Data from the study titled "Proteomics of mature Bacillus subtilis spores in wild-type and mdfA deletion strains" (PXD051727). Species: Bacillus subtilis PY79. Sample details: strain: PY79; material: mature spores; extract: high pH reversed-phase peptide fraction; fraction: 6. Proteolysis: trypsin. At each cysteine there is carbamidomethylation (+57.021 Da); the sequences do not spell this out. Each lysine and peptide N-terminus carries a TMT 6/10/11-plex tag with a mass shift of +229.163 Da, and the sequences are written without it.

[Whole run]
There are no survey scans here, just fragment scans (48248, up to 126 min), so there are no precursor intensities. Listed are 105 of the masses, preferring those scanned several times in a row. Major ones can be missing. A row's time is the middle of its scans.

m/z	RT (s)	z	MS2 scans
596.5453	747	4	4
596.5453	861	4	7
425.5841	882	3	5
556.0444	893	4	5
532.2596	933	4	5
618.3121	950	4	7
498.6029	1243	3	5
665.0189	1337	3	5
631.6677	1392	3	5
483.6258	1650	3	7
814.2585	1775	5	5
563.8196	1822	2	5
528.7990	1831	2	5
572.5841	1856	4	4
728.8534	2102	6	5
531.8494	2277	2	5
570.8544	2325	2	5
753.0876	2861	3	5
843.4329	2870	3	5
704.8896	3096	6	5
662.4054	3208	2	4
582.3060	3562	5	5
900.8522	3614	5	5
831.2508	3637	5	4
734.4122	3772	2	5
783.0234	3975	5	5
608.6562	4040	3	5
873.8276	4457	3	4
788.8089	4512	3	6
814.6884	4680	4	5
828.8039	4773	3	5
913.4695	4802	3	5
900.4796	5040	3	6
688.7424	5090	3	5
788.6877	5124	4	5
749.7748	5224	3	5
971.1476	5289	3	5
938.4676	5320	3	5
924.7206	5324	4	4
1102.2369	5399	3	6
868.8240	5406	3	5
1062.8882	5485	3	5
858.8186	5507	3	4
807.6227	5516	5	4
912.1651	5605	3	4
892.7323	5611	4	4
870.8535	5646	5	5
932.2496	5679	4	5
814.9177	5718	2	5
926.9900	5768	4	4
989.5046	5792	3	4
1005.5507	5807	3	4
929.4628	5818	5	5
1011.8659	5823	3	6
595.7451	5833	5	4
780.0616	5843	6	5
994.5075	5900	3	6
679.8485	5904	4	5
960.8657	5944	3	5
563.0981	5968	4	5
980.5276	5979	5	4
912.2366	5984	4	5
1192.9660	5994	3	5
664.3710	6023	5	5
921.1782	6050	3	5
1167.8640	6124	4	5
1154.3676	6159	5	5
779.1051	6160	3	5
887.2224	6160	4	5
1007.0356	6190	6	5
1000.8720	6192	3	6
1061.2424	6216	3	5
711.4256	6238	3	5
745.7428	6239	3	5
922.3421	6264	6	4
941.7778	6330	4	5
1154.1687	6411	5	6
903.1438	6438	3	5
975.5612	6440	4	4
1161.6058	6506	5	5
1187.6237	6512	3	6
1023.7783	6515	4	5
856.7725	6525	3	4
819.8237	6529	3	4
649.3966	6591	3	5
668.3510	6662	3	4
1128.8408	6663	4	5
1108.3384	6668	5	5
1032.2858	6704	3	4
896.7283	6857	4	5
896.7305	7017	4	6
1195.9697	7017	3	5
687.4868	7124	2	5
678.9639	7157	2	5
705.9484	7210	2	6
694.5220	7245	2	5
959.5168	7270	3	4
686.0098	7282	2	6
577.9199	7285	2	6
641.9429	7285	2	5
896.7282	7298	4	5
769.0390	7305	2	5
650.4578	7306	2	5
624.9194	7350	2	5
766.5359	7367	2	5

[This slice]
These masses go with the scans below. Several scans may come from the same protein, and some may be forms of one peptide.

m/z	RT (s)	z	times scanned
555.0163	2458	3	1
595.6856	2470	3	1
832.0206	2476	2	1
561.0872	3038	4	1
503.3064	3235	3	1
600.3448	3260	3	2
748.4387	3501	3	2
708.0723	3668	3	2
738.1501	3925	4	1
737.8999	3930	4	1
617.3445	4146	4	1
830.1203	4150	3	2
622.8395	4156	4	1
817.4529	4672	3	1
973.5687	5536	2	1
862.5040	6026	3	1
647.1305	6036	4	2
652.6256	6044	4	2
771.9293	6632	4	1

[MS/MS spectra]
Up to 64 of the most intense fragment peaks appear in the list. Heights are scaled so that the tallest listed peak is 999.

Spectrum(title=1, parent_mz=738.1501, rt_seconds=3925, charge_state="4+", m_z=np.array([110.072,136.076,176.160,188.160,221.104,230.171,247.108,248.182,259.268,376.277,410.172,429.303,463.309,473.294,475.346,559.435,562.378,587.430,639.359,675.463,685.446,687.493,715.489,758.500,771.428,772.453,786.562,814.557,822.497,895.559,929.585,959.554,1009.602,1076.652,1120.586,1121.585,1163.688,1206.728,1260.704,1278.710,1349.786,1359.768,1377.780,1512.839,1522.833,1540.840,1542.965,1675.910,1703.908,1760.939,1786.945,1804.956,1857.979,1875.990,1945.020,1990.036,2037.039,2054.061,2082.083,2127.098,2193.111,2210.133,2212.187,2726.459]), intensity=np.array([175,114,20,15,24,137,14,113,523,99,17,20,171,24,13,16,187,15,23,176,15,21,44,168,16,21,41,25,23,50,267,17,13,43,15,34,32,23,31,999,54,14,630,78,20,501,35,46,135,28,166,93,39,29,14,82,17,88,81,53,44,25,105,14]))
Matched peaks: 376.28: y1 +K; 463.31: y2 +S; 562.38: y3 +V; 675.46: y4 +I; 822.50: y5 +M(ox); 959.55: y6 +H; 587.43: b1 +K; 715.49: b2 +Q; 814.56: b3 +V; 929.59: b4 +D; 1076.65: b5 +F; 1163.69: b6 +S; 1278.71: b7 +D; 1377.78: b8 +V; 1540.84: b9 +Y; 1703.91: b10 +Y; 1804.96: b11 +T; 1875.99: b12 +A; 1990.04: b13 +N; 2127.10: b14 +H; 758.50: y5-CH4SO; 895.56: y6-CH4SO; 1009.60: y7-CH4SO; 1260.70: b7-H2O; 1359.77: b8-H2O; 1522.83: b9-H2O; 1786.95: b11-H2O; 1857.98: b12-H2O; 2210.13: b15-CH4SO; 559.44: a1; 687.49: a2; 786.56: a3; 1349.79: a8; 1675.91: a10; 110.07: imm. H; 136.08: imm. Y; 230.17: cleaved tag
Possible identities:
  KQVDFSDVYYTANHM(ox)IVSK with an M+1 precursor, probability 0.99

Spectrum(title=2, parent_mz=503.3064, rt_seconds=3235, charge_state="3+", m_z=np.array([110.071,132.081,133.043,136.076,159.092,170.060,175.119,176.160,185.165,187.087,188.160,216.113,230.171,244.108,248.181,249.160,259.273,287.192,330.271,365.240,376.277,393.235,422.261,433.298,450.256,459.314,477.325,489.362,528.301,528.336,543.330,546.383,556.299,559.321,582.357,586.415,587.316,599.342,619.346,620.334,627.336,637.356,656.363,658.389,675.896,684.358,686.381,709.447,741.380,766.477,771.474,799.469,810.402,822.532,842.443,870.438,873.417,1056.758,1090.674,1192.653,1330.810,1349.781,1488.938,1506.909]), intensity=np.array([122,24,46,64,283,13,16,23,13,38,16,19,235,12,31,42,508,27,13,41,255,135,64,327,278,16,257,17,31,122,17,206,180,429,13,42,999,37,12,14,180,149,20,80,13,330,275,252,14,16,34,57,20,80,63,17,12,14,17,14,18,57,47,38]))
Matched peaks: 376.28: y1 +K; 433.30: y2 +G; 546.38: y3 +I; 709.45: y4 +Y; 822.53: y5 +I; 287.19: b1 +G; 450.26: b2 +Y; 587.32: b3 +H; 686.38: b4 +V; 799.47: b5 +I; 422.26: a2; 559.32: a3; 658.39: a4; 771.47: a5; 110.07: imm. H; 136.08: imm. Y; 230.17: cleaved tag
Possible identities:
  GYHVIYIGK, probability 0.99

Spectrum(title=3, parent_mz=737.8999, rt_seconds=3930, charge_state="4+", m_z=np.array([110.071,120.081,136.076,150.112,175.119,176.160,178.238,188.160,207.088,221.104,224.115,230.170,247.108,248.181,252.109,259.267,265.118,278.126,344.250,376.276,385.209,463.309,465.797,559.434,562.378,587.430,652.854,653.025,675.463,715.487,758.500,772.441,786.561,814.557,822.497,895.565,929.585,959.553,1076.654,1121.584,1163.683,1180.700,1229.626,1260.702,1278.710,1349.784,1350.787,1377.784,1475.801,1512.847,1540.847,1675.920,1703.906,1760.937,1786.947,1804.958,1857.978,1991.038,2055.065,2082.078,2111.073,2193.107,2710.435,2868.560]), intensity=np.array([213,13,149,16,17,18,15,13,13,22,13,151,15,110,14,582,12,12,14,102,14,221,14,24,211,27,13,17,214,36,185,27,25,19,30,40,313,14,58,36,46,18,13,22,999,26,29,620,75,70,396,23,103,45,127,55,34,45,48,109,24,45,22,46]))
Matched peaks: 376.28: y1 +K; 463.31: y2 +S; 562.38: y3 +V; 675.46: y4 +I; 822.50: y5 +M(ox); 959.55: y6 +H; 587.43: b1 +K; 715.49: b2 +Q; 814.56: b3 +V; 929.59: b4 +D; 1076.65: b5 +F; 1163.68: b6 +S; 1278.71: b7 +D; 1377.78: b8 +V; 1540.85: b9 +Y; 1703.91: b10 +Y; 1804.96: b11 +T; 758.50: y5-CH4SO; 895.57: y6-CH4SO; 1260.70: b7-H2O; 1786.95: b11-H2O; 1857.98: b12-H2O; 559.43: a1; 786.56: a3; 1349.78: a8; 1512.85: a9; 1675.92: a10; 224.12: NH-CO internal; 247.11: YT-H2O internal; 252.11: NH internal; 265.12: YT internal; 110.07: imm. H; 120.08: imm. F; 136.08: imm. Y; 230.17: cleaved tag; 1350.79: a8+i
Possible identities:
  KQVDFSDVYYTANHM(ox)IVSK, probability 0.99

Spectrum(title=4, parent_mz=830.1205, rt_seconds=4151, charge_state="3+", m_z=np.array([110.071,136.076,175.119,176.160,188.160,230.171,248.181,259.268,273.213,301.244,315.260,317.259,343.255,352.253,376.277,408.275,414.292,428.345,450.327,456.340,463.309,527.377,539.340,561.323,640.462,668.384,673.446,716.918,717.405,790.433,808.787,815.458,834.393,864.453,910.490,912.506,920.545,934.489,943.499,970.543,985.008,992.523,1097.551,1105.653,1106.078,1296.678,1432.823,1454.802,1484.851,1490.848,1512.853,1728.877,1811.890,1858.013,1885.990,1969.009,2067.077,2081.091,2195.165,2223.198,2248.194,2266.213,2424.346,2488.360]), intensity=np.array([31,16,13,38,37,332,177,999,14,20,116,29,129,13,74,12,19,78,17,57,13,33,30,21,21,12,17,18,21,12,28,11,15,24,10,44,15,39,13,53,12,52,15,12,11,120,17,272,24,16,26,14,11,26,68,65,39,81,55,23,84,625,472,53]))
Matched peaks: 376.28: y1 +K; 539.34: y2 +Y; 668.38: y3 +E; 815.46: y4 +F; 912.51: y5 +P; 1432.82: y7 +YK; 716.92: y7(2+); 864.45: y10(2+) +SAD(na); 1885.99: y12 +GT; 943.50: y12(2+); 343.26: b1 +L; 456.34: b2 +I; 934.49: y12-H2O(2+); 1969.01: y13-CH4SO; 992.52: b8-CH4SO; 1512.85: b10-CH4SO; 315.26: a1; 428.35: a2; 808.79: parent-CH4SO(3+); 2488.36: parent; 136.08: imm. Y; 230.17: cleaved tag
Possible identities:
  LIM(ox)GTSADYKPFEYK and a sodium ion in place of a proton (+21.982 Da), position not fixed by the fragments, probability 0.75

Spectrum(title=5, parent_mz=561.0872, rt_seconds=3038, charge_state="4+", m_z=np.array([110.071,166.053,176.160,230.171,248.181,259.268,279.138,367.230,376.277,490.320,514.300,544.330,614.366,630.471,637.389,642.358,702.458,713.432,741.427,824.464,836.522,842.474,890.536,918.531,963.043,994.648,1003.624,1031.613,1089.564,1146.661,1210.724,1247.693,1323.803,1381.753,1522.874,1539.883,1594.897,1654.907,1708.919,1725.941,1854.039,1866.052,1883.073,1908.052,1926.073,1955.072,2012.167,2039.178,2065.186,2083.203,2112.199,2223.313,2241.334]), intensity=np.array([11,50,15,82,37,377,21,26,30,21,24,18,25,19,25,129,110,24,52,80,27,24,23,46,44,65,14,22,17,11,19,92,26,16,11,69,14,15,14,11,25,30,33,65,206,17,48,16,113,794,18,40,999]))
Matched peaks: 376.28: y1 +K; 490.32: y2 +N; 637.39: y3 +F; 994.65: y4 +K; 1210.72: y6 +TD; 1323.80: y7 +L; 1539.88: y9 +SE; 1654.91: y10 +D; 702.46: b2 +KD; 918.53: b4 +SE; 1031.61: b5 +L; 1247.69: b7 +TD; 1866.05: b10 +KFN; 890.54: a4; 1003.62: a5; 2241.33: parent; 230.17: cleaved tag
Possible identities:
  KDSELTDKFNK, probability 0.90

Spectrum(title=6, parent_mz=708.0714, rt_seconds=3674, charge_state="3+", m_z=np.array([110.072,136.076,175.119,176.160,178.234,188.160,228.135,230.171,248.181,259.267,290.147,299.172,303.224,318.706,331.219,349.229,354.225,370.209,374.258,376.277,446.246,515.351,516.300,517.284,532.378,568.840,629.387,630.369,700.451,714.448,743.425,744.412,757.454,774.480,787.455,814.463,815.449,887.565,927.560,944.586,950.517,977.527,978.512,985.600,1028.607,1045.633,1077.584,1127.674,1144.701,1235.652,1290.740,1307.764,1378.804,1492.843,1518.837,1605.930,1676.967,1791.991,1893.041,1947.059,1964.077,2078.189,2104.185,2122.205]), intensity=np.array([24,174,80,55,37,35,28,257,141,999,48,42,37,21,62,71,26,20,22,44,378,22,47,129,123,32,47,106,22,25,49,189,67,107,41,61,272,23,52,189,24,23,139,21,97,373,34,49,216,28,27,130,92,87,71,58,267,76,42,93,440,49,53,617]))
Matched peaks: 175.12: y1 +R; 532.38: y2 +K; 774.48: y5 +GAN; 887.57: y6 +I; 944.59: y7 +G; 1045.63: y8 +T; 1144.70: y9 +V; 1307.76: y10 +Y; 1378.80: y11 +A; 1492.84: y12 +N; 1605.93: y13 +L; 1676.97: y14 +A; 1791.99: y15 +N(deam); 331.22: b1 +T; 446.25: b2 +N(deam); 517.28: b3 +A; 630.37: b4 +L; 744.41: b5 +N; 815.45: b6 +A; 978.51: b7 +Y; 1077.58: b8 +V; 1235.65: b10 +TG; 515.35: y2-NH3; 757.45: y5-NH3; 927.56: y7-NH3; 1028.61: y8-NH3; 1127.67: y9-NH3; 1290.74: y10-NH3; 303.22: a1; 787.46: a6; 950.52: a7; 2122.21: parent; 228.14: LN internal; 299.17: ALN internal; 370.21: ALNA internal; 136.08: imm. Y; 230.17: cleaved tag
Possible identities:
  TN(deam)ALNAYVTGIGANKR, probability 0.99

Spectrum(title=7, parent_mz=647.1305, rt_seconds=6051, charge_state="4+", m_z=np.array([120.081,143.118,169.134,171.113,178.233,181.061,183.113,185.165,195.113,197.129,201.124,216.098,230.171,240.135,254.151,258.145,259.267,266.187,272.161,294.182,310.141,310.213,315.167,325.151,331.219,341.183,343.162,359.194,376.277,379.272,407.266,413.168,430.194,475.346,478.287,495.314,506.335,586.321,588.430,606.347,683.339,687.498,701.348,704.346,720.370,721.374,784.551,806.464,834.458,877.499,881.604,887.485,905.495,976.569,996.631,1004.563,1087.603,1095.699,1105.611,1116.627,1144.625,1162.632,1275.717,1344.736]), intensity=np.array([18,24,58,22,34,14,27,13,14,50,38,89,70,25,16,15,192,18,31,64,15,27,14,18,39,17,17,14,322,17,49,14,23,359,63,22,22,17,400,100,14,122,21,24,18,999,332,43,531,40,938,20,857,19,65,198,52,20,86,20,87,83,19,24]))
Matched peaks: 376.28: y1 +K; 475.35: y2 +V; 588.43: y3 +L; 687.50: y4 +V; 784.55: y5 +P; 881.60: y6 +P; 996.63: y7 +D; 1095.70: y8 +V; 331.22: b1 +T; 478.29: b2 +F; 606.35: b3 +Q; 721.37: b4 +D; 834.46: b5 +L; 905.50: b6 +A; 1004.56: b7 +V; 1105.61: b8 +T; 1162.63: b9 +G; 1275.72: b10 +L; 704.35: b4-NH3; 887.49: b6-H2O; 1087.60: b8-H2O; 1144.63: b9-H2O; 1344.74: b11-H2O; 806.46: a5; 877.50: a6; 976.57: a7; 143.12: AV-CO internal; 169.13: PV-CO internal; 171.11: AV internal; 183.11: VT-H2O internal; 195.11: PP internal; 197.13: PV internal; 201.12: VT internal; 216.10: SQ internal; 240.14: VTG-H2O internal; 254.15: AVT-H2O internal; 258.15: VTG internal; 272.16: AVT internal; 294.18: PPV internal; 310.14: DPP internal; 310.21: PVL internal; 315.17: SQV internal; 343.16: QVD internal; 359.19: TGLS internal; 407.27: PPVL internal; 430.19: SQVD internal; 506.34: PPVLV internal; 120.08: imm. F; 230.17: cleaved tag
Possible identities:
  TFQDLAVTGLSQVDPPVLVK, probability 0.99

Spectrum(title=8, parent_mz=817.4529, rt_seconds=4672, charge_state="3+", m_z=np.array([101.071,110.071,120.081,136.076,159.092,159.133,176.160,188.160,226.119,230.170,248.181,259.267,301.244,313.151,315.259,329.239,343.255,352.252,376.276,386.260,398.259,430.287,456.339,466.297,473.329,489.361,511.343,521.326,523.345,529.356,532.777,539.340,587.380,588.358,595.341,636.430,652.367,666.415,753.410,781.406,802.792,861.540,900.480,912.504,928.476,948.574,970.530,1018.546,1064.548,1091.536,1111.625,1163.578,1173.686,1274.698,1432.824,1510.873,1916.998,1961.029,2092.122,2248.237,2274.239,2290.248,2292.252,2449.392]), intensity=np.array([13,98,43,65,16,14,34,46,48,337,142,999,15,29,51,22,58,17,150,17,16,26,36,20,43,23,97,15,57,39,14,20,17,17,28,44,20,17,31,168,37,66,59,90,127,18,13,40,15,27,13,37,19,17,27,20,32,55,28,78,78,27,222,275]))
Matched peaks: 376.28: y1 +K; 539.34: y2 +Y; 912.50: y5 +PFE; 1432.82: y7 +YK; 343.26: b1 +L; 456.34: b2 +I; 587.38: b3 +M; 1018.55: b8; 521.33: y2-H2O; 315.26: a1; 120.08: imm. F; 136.08: imm. Y; 230.17: cleaved tag
Possible identities:
  LIMGTSADYKPFEYK, probability 0.90

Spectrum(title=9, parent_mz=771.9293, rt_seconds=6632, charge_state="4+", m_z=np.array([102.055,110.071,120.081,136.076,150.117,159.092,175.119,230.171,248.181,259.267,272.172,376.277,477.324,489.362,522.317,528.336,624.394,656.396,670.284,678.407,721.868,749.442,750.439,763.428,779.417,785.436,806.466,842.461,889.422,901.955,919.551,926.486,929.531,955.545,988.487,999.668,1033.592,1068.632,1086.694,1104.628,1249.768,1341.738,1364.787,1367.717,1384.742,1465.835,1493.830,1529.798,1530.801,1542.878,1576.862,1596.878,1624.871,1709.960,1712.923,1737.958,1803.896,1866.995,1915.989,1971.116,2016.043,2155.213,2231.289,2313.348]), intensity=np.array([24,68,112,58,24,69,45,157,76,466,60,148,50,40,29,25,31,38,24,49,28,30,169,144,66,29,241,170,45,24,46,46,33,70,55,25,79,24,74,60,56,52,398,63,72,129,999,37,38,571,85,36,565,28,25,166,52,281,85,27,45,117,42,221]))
Matched peaks: 175.12: y1 +R; 272.17: y2 +P; 522.32: y4 +LH; 678.41: y6 +GV; 749.44: y7 +A; 806.47: y8 +G; 919.55: y9 +L; 1033.59: y10 +N; 1104.63: y11 +A; 999.67: b5; 1086.69: b6 +S; 1249.77: b7 +Y; 1364.79: b8 +D; 1493.83: b9 +E; 1624.87: b10 +M; 1737.96: b11 +L; 1867.00: b12 +E; 1465.84: a9; 1596.88: a10; 1709.96: a11; 102.06: imm. E; 110.07: imm. H; 136.08: imm. Y; 230.17: cleaved tag; 750.44: y7+i
Possible identities:
  KLEGISYDEMLELANLGAGVLHPR with an M+1 precursor, probability 0.99

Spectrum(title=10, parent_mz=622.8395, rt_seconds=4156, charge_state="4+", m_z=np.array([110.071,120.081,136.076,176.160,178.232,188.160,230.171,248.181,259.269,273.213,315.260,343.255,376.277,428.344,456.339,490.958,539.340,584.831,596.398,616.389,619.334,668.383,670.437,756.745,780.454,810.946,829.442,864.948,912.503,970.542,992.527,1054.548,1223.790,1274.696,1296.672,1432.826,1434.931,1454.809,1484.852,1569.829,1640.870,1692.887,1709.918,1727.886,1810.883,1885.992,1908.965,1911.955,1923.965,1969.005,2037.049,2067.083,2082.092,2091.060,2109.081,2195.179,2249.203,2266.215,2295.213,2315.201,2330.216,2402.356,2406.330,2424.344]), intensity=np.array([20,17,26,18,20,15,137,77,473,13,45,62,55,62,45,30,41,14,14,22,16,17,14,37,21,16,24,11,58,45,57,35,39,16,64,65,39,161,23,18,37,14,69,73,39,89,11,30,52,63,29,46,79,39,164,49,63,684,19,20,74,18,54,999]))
Relative to scan 8, this peptide measures about 37.99 Da heavier. Recurring here: scan 8's b1, b2, y1, y2, y5 and y7.
Matched peaks: 376.28: y1 +K; 539.34: y2 +Y; 668.38: y3 +E; 912.50: y5 +PF; 1432.83: y7 +YK; 1569.83: y8 +D(na); 1640.87: y9 +A; 343.26: b1 +L; 456.34: b2 +I; 1969.01: y13-CH4SO; 2082.09: y14-CH4SO; 596.40: b4-CH4SO; 992.53: b8-CH4SO; 315.26: a1; 428.34: a2; 120.08: imm. F; 136.08: imm. Y; 230.17: cleaved tag
Possible identities:
  LIM(ox)GTSADYKPFEYK with a sodium ion in place of a proton (+21.982 Da) (unlocalised), probability 0.75

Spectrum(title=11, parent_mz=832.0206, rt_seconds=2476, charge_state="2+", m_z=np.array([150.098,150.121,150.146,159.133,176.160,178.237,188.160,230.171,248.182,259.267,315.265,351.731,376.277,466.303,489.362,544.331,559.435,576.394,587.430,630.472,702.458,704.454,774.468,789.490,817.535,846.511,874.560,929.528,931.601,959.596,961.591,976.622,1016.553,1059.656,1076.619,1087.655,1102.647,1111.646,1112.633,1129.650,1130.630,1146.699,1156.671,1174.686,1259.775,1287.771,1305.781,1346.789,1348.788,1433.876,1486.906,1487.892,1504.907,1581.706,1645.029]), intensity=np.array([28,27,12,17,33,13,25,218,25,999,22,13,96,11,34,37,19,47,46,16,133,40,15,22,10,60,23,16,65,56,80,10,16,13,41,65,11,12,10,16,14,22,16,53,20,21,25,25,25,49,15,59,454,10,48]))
Matched peaks: 376.28: y1 +K; 489.36: y2 +L; 576.39: y3 +S; 704.45: y4 +Q; 817.54: y5 +I; 874.56: y6 +G; 961.59: y7 +S; 1076.62: y8 +D; 587.43: b1 +K; 702.46: b2 +D; 789.49: b3 +S; 846.51: b4 +G; 959.60: b5 +I; 1087.66: b6 +Q; 544.33: b6(2+); 1174.69: b7 +S; 1287.77: b8 +L; 1156.67: b7-H2O; 559.44: a1; 931.60: a5; 1059.66: a6; 1146.70: a7; 1259.78: a8; 230.17: cleaved tag
Possible identities:
  KDSGIQSLK, probability 0.99

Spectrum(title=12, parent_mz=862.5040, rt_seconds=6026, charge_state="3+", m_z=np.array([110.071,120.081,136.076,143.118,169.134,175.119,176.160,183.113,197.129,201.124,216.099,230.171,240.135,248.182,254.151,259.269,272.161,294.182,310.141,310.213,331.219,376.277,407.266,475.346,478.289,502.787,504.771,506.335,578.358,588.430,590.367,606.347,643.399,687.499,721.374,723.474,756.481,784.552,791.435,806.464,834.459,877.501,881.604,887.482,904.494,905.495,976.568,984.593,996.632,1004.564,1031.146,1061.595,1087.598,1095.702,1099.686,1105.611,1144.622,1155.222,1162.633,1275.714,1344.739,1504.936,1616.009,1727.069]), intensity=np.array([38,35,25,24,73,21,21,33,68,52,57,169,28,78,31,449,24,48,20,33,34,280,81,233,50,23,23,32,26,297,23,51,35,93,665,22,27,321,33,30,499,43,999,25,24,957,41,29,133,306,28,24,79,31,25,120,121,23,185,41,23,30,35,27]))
The same neutral mass as scan 7, at another charge and at about the same time. Recurring here: scan 7's y1, y2, y3, y4, y5, y6, y7 and y8.
Matched peaks: 376.28: y1 +K; 475.35: y2 +V; 588.43: y3 +L; 687.50: y4 +V; 784.55: y5 +P; 881.60: y6 +P; 996.63: y7 +D; 1095.70: y8 +V; 331.22: b1 +T; 478.29: b2 +F; 606.35: b3 +Q; 721.37: b4 +D; 834.46: b5 +L; 905.50: b6 +A; 1004.56: b7 +V; 1105.61: b8 +T; 1162.63: b9 +G; 1275.71: b10 +L; 887.48: b6-H2O; 1087.60: b8-H2O; 1144.62: b9-H2O; 1344.74: b11-H2O; 806.46: a5; 877.50: a6; 976.57: a7; 169.13: PV-CO internal; 183.11: VT-H2O internal; 197.13: PV internal; 201.12: VT internal; 216.10: SQ internal; 254.15: AVT-H2O internal; 272.16: AVT internal; 294.18: PPV internal; 310.14: DPP internal; 310.21: PVL internal; 407.27: PPVL internal; 506.34: PPVLV internal; 120.08: imm. F; 230.17: cleaved tag
Possible identities:
  TFQDLAVTGLSQVDPPVLVK, probability 0.99

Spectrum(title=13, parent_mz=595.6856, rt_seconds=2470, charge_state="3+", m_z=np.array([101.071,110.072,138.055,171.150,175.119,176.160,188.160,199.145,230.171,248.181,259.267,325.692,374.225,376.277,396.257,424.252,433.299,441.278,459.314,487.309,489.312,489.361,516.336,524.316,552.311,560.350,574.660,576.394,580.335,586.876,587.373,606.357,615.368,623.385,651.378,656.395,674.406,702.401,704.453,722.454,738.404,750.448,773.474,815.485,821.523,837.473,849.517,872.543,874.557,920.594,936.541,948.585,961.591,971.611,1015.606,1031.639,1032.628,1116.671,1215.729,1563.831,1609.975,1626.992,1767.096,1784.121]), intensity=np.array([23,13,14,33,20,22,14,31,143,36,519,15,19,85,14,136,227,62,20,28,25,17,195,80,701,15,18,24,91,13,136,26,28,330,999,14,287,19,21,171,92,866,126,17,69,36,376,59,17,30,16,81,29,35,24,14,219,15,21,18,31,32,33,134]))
Matched peaks: 376.28: y1 +K; 433.30: y2 +G; 580.34: y3 +M(ox); 738.40: y5 +SA; 837.47: y6 +V; 936.54: y7 +V; 424.25: b2 +GH; 552.31: b3 +Q; 651.38: b4 +V; 750.45: b5 +V; 849.52: b6 +V; 948.59: b7 +V; 516.34: y3-CH4SO; 587.37: y4-CH4SO; 674.41: y5-CH4SO; 773.47: y6-CH4SO; 872.54: y7-CH4SO; 971.61: y8-CH4SO; 1215.73: y10-H2O; 1116.67: b9-H2O; 396.26: a2; 524.32: a3; 623.39: a4; 722.45: a5; 821.52: a6; 920.59: a7; 171.15: VV-CO internal; 199.15: VV internal; 101.07: imm. Q; 110.07: imm. H; 230.17: cleaved tag
Possible identities:
  GHQVVVVVSAM(ox)GK, probability 0.98

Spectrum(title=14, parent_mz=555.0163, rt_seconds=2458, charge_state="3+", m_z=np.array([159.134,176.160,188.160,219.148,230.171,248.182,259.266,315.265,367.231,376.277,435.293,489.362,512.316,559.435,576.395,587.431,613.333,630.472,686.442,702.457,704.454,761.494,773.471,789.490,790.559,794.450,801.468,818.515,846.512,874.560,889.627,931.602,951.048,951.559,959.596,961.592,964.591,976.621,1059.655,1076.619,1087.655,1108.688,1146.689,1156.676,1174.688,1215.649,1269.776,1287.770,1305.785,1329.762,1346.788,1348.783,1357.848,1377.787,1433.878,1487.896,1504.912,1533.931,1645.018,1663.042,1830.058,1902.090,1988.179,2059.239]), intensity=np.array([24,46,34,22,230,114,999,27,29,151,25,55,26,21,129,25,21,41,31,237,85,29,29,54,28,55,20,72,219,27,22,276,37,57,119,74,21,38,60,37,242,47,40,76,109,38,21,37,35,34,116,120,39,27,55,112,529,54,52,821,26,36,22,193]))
The same neutral mass as scan 11, in a different charge state and at about the same time. Recurring here: scan 11's b8, y1, y2, y3, y4, y6, y7 and y8.
Matched peaks: 376.28: y1 +K; 489.36: y2 +L; 576.40: y3 +S; 704.45: y4 +Q; 874.56: y6 +GI; 961.59: y7 +S; 1076.62: y8 +D; 587.43: b1 +K; 702.46: b2 +D; 789.49: b3 +S; 846.51: b4 +G; 959.60: b5 +I; 1087.66: b6 +Q; 1174.69: b7 +S; 1287.77: b8 +L; 686.44: y4-H2O; 1156.68: b7-H2O; 559.44: a1; 761.49: a3; 818.52: a4; 931.60: a5; 1059.66: a6; 1146.69: a7; 1663.04: parent; 230.17: cleaved tag
Possible identities:
  KDSGIQSLK, probability 0.99

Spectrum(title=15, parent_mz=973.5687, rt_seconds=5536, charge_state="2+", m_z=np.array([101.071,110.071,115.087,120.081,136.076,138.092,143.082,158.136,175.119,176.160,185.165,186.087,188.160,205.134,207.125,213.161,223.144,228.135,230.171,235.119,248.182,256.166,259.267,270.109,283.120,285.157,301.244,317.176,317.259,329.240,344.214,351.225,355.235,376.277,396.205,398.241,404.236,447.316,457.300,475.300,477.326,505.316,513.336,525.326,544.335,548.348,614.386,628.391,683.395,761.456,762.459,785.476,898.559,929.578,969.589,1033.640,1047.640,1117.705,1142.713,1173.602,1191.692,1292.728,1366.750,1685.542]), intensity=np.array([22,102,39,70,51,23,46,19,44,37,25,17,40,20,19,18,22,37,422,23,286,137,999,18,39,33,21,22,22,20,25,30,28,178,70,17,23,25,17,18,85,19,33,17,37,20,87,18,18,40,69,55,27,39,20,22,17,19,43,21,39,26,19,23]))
Matched peaks: no ion series assigned
Possible identities: unidentified

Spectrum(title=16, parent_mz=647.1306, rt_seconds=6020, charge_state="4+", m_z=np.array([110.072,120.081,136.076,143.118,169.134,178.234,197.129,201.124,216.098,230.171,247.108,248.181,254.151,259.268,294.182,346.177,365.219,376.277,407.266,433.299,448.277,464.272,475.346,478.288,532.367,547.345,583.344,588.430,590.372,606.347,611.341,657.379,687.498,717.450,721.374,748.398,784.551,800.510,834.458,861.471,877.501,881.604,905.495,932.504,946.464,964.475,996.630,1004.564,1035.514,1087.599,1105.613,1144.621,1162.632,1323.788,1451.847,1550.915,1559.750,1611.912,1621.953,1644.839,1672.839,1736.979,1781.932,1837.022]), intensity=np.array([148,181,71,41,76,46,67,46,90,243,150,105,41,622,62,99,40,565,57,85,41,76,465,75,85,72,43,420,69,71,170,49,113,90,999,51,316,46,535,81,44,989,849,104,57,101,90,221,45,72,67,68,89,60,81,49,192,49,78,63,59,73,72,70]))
The same precursor as scan 7. Recurring here: scan 7's b9, y1, y2, y3, y4, y5, y6 and y7.
Matched peaks: 376.28: y1 +K; 475.35: y2 +V; 588.43: y3 +L; 687.50: y4 +V; 784.55: y5 +P; 881.60: y6 +P; 996.63: y7 +D; 478.29: b2 +TF; 606.35: b3 +Q; 721.37: b4 +D; 834.46: b5 +L; 905.50: b6 +A; 1004.56: b7 +V; 1105.61: b8 +T; 1162.63: b9 +G; 1087.60: b8-H2O; 1144.62: b9-H2O; 877.50: a6; 169.13: PV-CO internal; 197.13: PV internal; 201.12: VT internal; 216.10: SQ internal; 294.18: PPV internal; 407.27: PPVL internal; 120.08: imm. F; 230.17: cleaved tag
Possible identities:
  TFQDLAVTGLSQVDPPVLVK, probability 0.99

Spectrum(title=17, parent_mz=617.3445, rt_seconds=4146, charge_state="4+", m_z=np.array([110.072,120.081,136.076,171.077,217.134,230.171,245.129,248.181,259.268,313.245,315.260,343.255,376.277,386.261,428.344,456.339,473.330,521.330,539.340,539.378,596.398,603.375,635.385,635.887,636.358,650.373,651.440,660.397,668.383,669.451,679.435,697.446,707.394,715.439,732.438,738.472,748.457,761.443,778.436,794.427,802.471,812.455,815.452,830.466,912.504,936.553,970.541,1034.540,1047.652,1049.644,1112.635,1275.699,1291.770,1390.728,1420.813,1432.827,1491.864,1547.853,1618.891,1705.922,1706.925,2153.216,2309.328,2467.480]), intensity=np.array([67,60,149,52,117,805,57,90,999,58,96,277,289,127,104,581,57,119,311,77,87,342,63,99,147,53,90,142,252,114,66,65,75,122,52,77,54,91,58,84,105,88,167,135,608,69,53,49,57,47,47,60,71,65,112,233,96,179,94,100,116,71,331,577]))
Against scan 8, the neutral mass is about 16.01 Da heavier. Recurring here: that scan's b1, b2, y1, y2, y5 and y7. Shifted by that mass: scan 8's b8 to 1034.54.
Matched peaks: 376.28: y1 +K; 539.34: y2 +Y; 668.38: y3 +E; 815.45: y4 +F; 912.50: y5 +P; 635.39: y6(2+) +K; 1432.83: y7 +Y; 1547.85: y8 +D; 1618.89: y9 +A; 1705.92: y10 +S; 343.26: b1 +L; 456.34: b2 +I; 603.38: b3 +M(ox); 660.40: b4 +G; 761.44: b5 +T; 1034.54: b8 +SAD; 521.33: y2-H2O; 650.37: y3-H2O; 539.38: b3-CH4SO; 596.40: b4-CH4SO; 697.45: b5-CH4SO; 830.47: b6-H2O; 970.54: b8-CH4SO; 315.26: a1; 428.34: a2; 217.13: PF-CO internal; 245.13: PF internal; 636.36: DYK internal; 707.39: ADYK internal; 120.08: imm. F; 136.08: imm. Y; 230.17: cleaved tag; 1706.93: y10+i
Possible identities:
  LIM(ox)GTSADYKPFEYK, probability 0.99

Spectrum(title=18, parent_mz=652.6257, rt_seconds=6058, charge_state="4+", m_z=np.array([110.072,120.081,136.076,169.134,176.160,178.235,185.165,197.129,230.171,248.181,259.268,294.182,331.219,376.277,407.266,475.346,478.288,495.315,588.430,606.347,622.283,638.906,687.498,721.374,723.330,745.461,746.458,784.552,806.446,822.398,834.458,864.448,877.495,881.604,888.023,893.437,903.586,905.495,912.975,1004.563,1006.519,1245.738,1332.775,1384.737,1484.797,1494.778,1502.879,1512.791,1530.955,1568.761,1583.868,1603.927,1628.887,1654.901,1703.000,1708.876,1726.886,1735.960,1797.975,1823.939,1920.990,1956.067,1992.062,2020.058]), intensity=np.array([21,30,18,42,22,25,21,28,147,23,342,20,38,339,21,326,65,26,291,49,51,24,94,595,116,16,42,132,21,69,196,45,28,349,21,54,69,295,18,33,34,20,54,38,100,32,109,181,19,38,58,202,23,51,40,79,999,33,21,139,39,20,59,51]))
Relative to scan 16, this peptide measures about 21.98 Da heavier. The peaks in common include that scan's b6, b7, y1, y2, y3, y4, y5 and y6.
Matched peaks: 376.28: y1 +K; 475.35: y2 +V; 588.43: y3 +L; 687.50: y4 +V; 784.55: y5 +P; 881.60: y6 +P; 1245.74: y9 +QVD(na); 1332.78: y10 +S; 1502.88: y12 +GL; 1603.93: y13 +T; 1703.00: y14 +V; 331.22: b1 +T; 478.29: b2 +F; 606.35: b3 +Q; 721.37: b4 +D; 834.46: b5 +L; 905.50: b6 +A; 1004.56: b7 +V; 1726.89: b14; 1823.94: b15 +P; 1920.99: b16 +P; 2020.06: b17 +V; 1708.88: b14-H2O; 877.50: a6; 1992.06: a17; 169.13: PV-CO internal; 197.13: PV internal; 294.18: PPV internal; 407.27: PPVL internal; 120.08: imm. F; 230.17: cleaved tag
Possible identities:
  TFQDLAVTGLSQVDPPVLVK and a sodium ion in place of a proton (+21.982 Da), position not fixed by the fragments, probability 0.90

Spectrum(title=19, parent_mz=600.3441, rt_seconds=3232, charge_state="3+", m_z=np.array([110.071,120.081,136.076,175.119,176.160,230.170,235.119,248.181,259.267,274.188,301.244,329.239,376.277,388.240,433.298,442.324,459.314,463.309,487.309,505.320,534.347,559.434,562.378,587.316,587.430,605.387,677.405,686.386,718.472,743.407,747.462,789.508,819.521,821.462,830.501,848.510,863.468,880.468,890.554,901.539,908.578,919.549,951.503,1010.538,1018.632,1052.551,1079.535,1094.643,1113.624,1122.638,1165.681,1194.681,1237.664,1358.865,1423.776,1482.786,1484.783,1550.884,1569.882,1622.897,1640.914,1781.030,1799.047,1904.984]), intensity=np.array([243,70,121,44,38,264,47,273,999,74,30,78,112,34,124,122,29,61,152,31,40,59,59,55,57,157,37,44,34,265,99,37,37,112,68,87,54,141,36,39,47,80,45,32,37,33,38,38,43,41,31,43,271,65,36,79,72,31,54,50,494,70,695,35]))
Matched peaks: 175.12: y1 +R; 274.19: y2 +V; 587.32: y5 +SPE; 686.39: y6 +V; 743.41: y7 +G; 880.47: y8 +H; 951.50: y9 +A; 1052.55: y10 +T; 388.24: b2 +GT; 487.31: b3 +V; 747.46: b5 +IF; 848.51: b6 +T; 919.55: b7 +A; 1113.62: b9 +HG; 830.50: b6-H2O; 901.54: b7-H2O; 1194.68: b10-H2O; 459.31: a3; 110.07: imm. H; 120.08: imm. F; 230.17: cleaved tag
Possible identities:
  GTVIFTAHGVSPEVR, probability 0.90

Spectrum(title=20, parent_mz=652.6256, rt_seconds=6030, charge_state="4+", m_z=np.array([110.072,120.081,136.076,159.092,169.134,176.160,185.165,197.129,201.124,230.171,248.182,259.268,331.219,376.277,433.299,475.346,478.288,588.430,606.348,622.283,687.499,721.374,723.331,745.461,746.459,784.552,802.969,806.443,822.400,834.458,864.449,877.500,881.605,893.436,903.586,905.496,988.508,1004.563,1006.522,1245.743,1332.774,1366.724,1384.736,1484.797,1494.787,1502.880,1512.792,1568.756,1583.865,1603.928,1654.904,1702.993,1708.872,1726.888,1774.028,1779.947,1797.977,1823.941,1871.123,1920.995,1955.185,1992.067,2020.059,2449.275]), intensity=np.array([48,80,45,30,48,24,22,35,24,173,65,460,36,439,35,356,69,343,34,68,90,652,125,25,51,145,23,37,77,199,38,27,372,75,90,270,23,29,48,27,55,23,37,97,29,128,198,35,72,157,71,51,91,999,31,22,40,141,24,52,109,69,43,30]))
The same precursor as scan 18 and at about the same time. The peaks in common include that scan's y4, y5, y6, y9, y10, y12, y13 and y14.
Matched peaks: 376.28: y1 +K; 475.35: y2 +V; 588.43: y3 +L; 687.50: y4 +V; 784.55: y5 +P; 881.61: y6 +P; 1245.74: y9 +QVD(na); 1332.77: y10 +S; 1502.88: y12 +GL; 1603.93: y13 +T; 1702.99: y14 +V; 1774.03: y15 +A; 331.22: b1 +T; 478.29: b2 +F; 606.35: b3 +Q; 721.37: b4 +D; 834.46: b5 +L; 905.50: b6 +A; 1004.56: b7 +V; 1726.89: b14; 1823.94: b15 +P; 1921.00: b16 +P; 2020.06: b17 +V; 1708.87: b14-H2O; 877.50: a6; 1992.07: a17; 169.13: PV-CO internal; 197.13: PV internal; 201.12: VT internal; 120.08: imm. F; 230.17: cleaved tag
Possible identities:
  TFQDLAVTGLSQVDPPVLVK plus a sodium ion in place of a proton (+21.982 Da), site not determined, probability 0.90

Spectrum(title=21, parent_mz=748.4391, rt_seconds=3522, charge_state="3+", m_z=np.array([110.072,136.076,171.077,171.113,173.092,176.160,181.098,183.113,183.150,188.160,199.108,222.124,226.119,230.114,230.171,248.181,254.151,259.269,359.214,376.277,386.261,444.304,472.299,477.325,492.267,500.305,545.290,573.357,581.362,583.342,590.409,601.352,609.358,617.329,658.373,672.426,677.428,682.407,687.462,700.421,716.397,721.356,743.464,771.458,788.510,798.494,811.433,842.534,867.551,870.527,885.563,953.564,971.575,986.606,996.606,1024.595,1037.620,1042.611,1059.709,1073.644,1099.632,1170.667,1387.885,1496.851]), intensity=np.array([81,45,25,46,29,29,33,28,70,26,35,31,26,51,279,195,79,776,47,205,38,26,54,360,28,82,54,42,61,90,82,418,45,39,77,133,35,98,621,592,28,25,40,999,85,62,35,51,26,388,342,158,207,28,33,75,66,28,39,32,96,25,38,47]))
Matched peaks: 376.28: y1 +K; 477.33: y2 +T; 590.41: y3 +I; 687.46: y4 +P; 788.51: y5 +T; 885.56: y6 +P; 986.61: y7 +T; 1073.64: y8 +S; 386.26: b2 +GV; 500.31: b3 +N; 601.35: b4 +T; 700.42: b5 +V; 771.46: b6 +A; 870.53: b7 +V; 971.58: b8 +T; 1042.61: b9 +A; 1099.63: b10 +G; 1170.67: b11 +A; 867.55: y6-H2O; 583.34: b4-H2O; 682.41: b5-H2O; 953.56: b8-H2O; 1024.60: b9-H2O; 573.36: a4; 672.43: a5; 743.46: a6; 842.53: a7; 171.11: VA internal; 173.09: TA internal; 181.10: TP-H2O internal; 199.11: TP internal; 230.11: TAG internal; 230.17: cleaved tag
Possible identities:
  GVNTVAVTAGASTPTPITK, probability 0.99

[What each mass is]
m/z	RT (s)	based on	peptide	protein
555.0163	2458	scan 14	KDSGIQSLK	artP
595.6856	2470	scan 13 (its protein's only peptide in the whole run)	GHQVVVVVSAM(ox)GK	lysC (rests on one peptide)
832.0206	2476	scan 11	KDSGIQSLK	artP
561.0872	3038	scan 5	KDSELTDKFNK	artP
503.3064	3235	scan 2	GYHVIYIGK	ispH
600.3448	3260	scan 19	GTVIFTAHGVSPEVR	ispH
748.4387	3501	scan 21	GVNTVAVTAGASTPTPITK	ispH
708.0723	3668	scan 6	TN(deam)ALNAYVTGIGANKR	yhfN
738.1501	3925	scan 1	KQVDFSDVYYTANHM(ox)IVSK with an M+1 precursor	artP
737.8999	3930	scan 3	KQVDFSDVYYTANHM(ox)IVSK	artP
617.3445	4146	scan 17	LIM(ox)GTSADYKPFEYK	artP
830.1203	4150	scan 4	LIM(ox)GTSADYKPFEYK, carrying a sodium ion in place of a proton (+21.982 Da) at an undetermined site (uncertain)	artP, if the peptide is right
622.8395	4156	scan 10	LIM(ox)GTSADYKPFEYK plus a sodium ion in place of a proton (+21.982 Da), site not determined (uncertain)	artP, if the peptide is right
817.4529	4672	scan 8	LIMGTSADYKPFEYK	artP
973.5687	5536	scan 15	unknown	-
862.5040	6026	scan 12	TFQDLAVTGLSQVDPPVLVK	yhfN
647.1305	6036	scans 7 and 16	TFQDLAVTGLSQVDPPVLVK	yhfN
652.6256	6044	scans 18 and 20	TFQDLAVTGLSQVDPPVLVK and a sodium ion in place of a proton (+21.982 Da), position not fixed by the fragments	yhfN
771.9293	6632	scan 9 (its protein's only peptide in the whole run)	KLEGISYDEMLELANLGAGVLHPR with an M+1 precursor	lysC (rests on one peptide)

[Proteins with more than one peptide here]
- Scans 1, 3, 5, 8, 11, 14 and 17: 4 peptides of Arginine-binding extracellular protein ArtP (artP, P54535). These scans cover residues 34-48, 106-133 and 222-232 of its 255 residues. Scans 4 and 10 may belong here too.
- Scans 2, 19 and 21: 3 peptides of 4-hydroxy-3-methylbut-2-enyl diphosphate reductase (ispH, P54473). These scans cover residues 74-88, 120-128 and 260-278 of its 314 residues.
- Scans 6, 7, 12, 16, 18 and 20: 2 peptides of Uncharacterized metalloprotease YhfN (yhfN, P40769). These scans cover residues 240-255 and 377-396 of its 426 residues.
- Scans 9 and 13: 2 peptides of Aspartokinase 2 (lysC, P08495). These scans cover residues 33-45 and 191-214 of its 408 residues.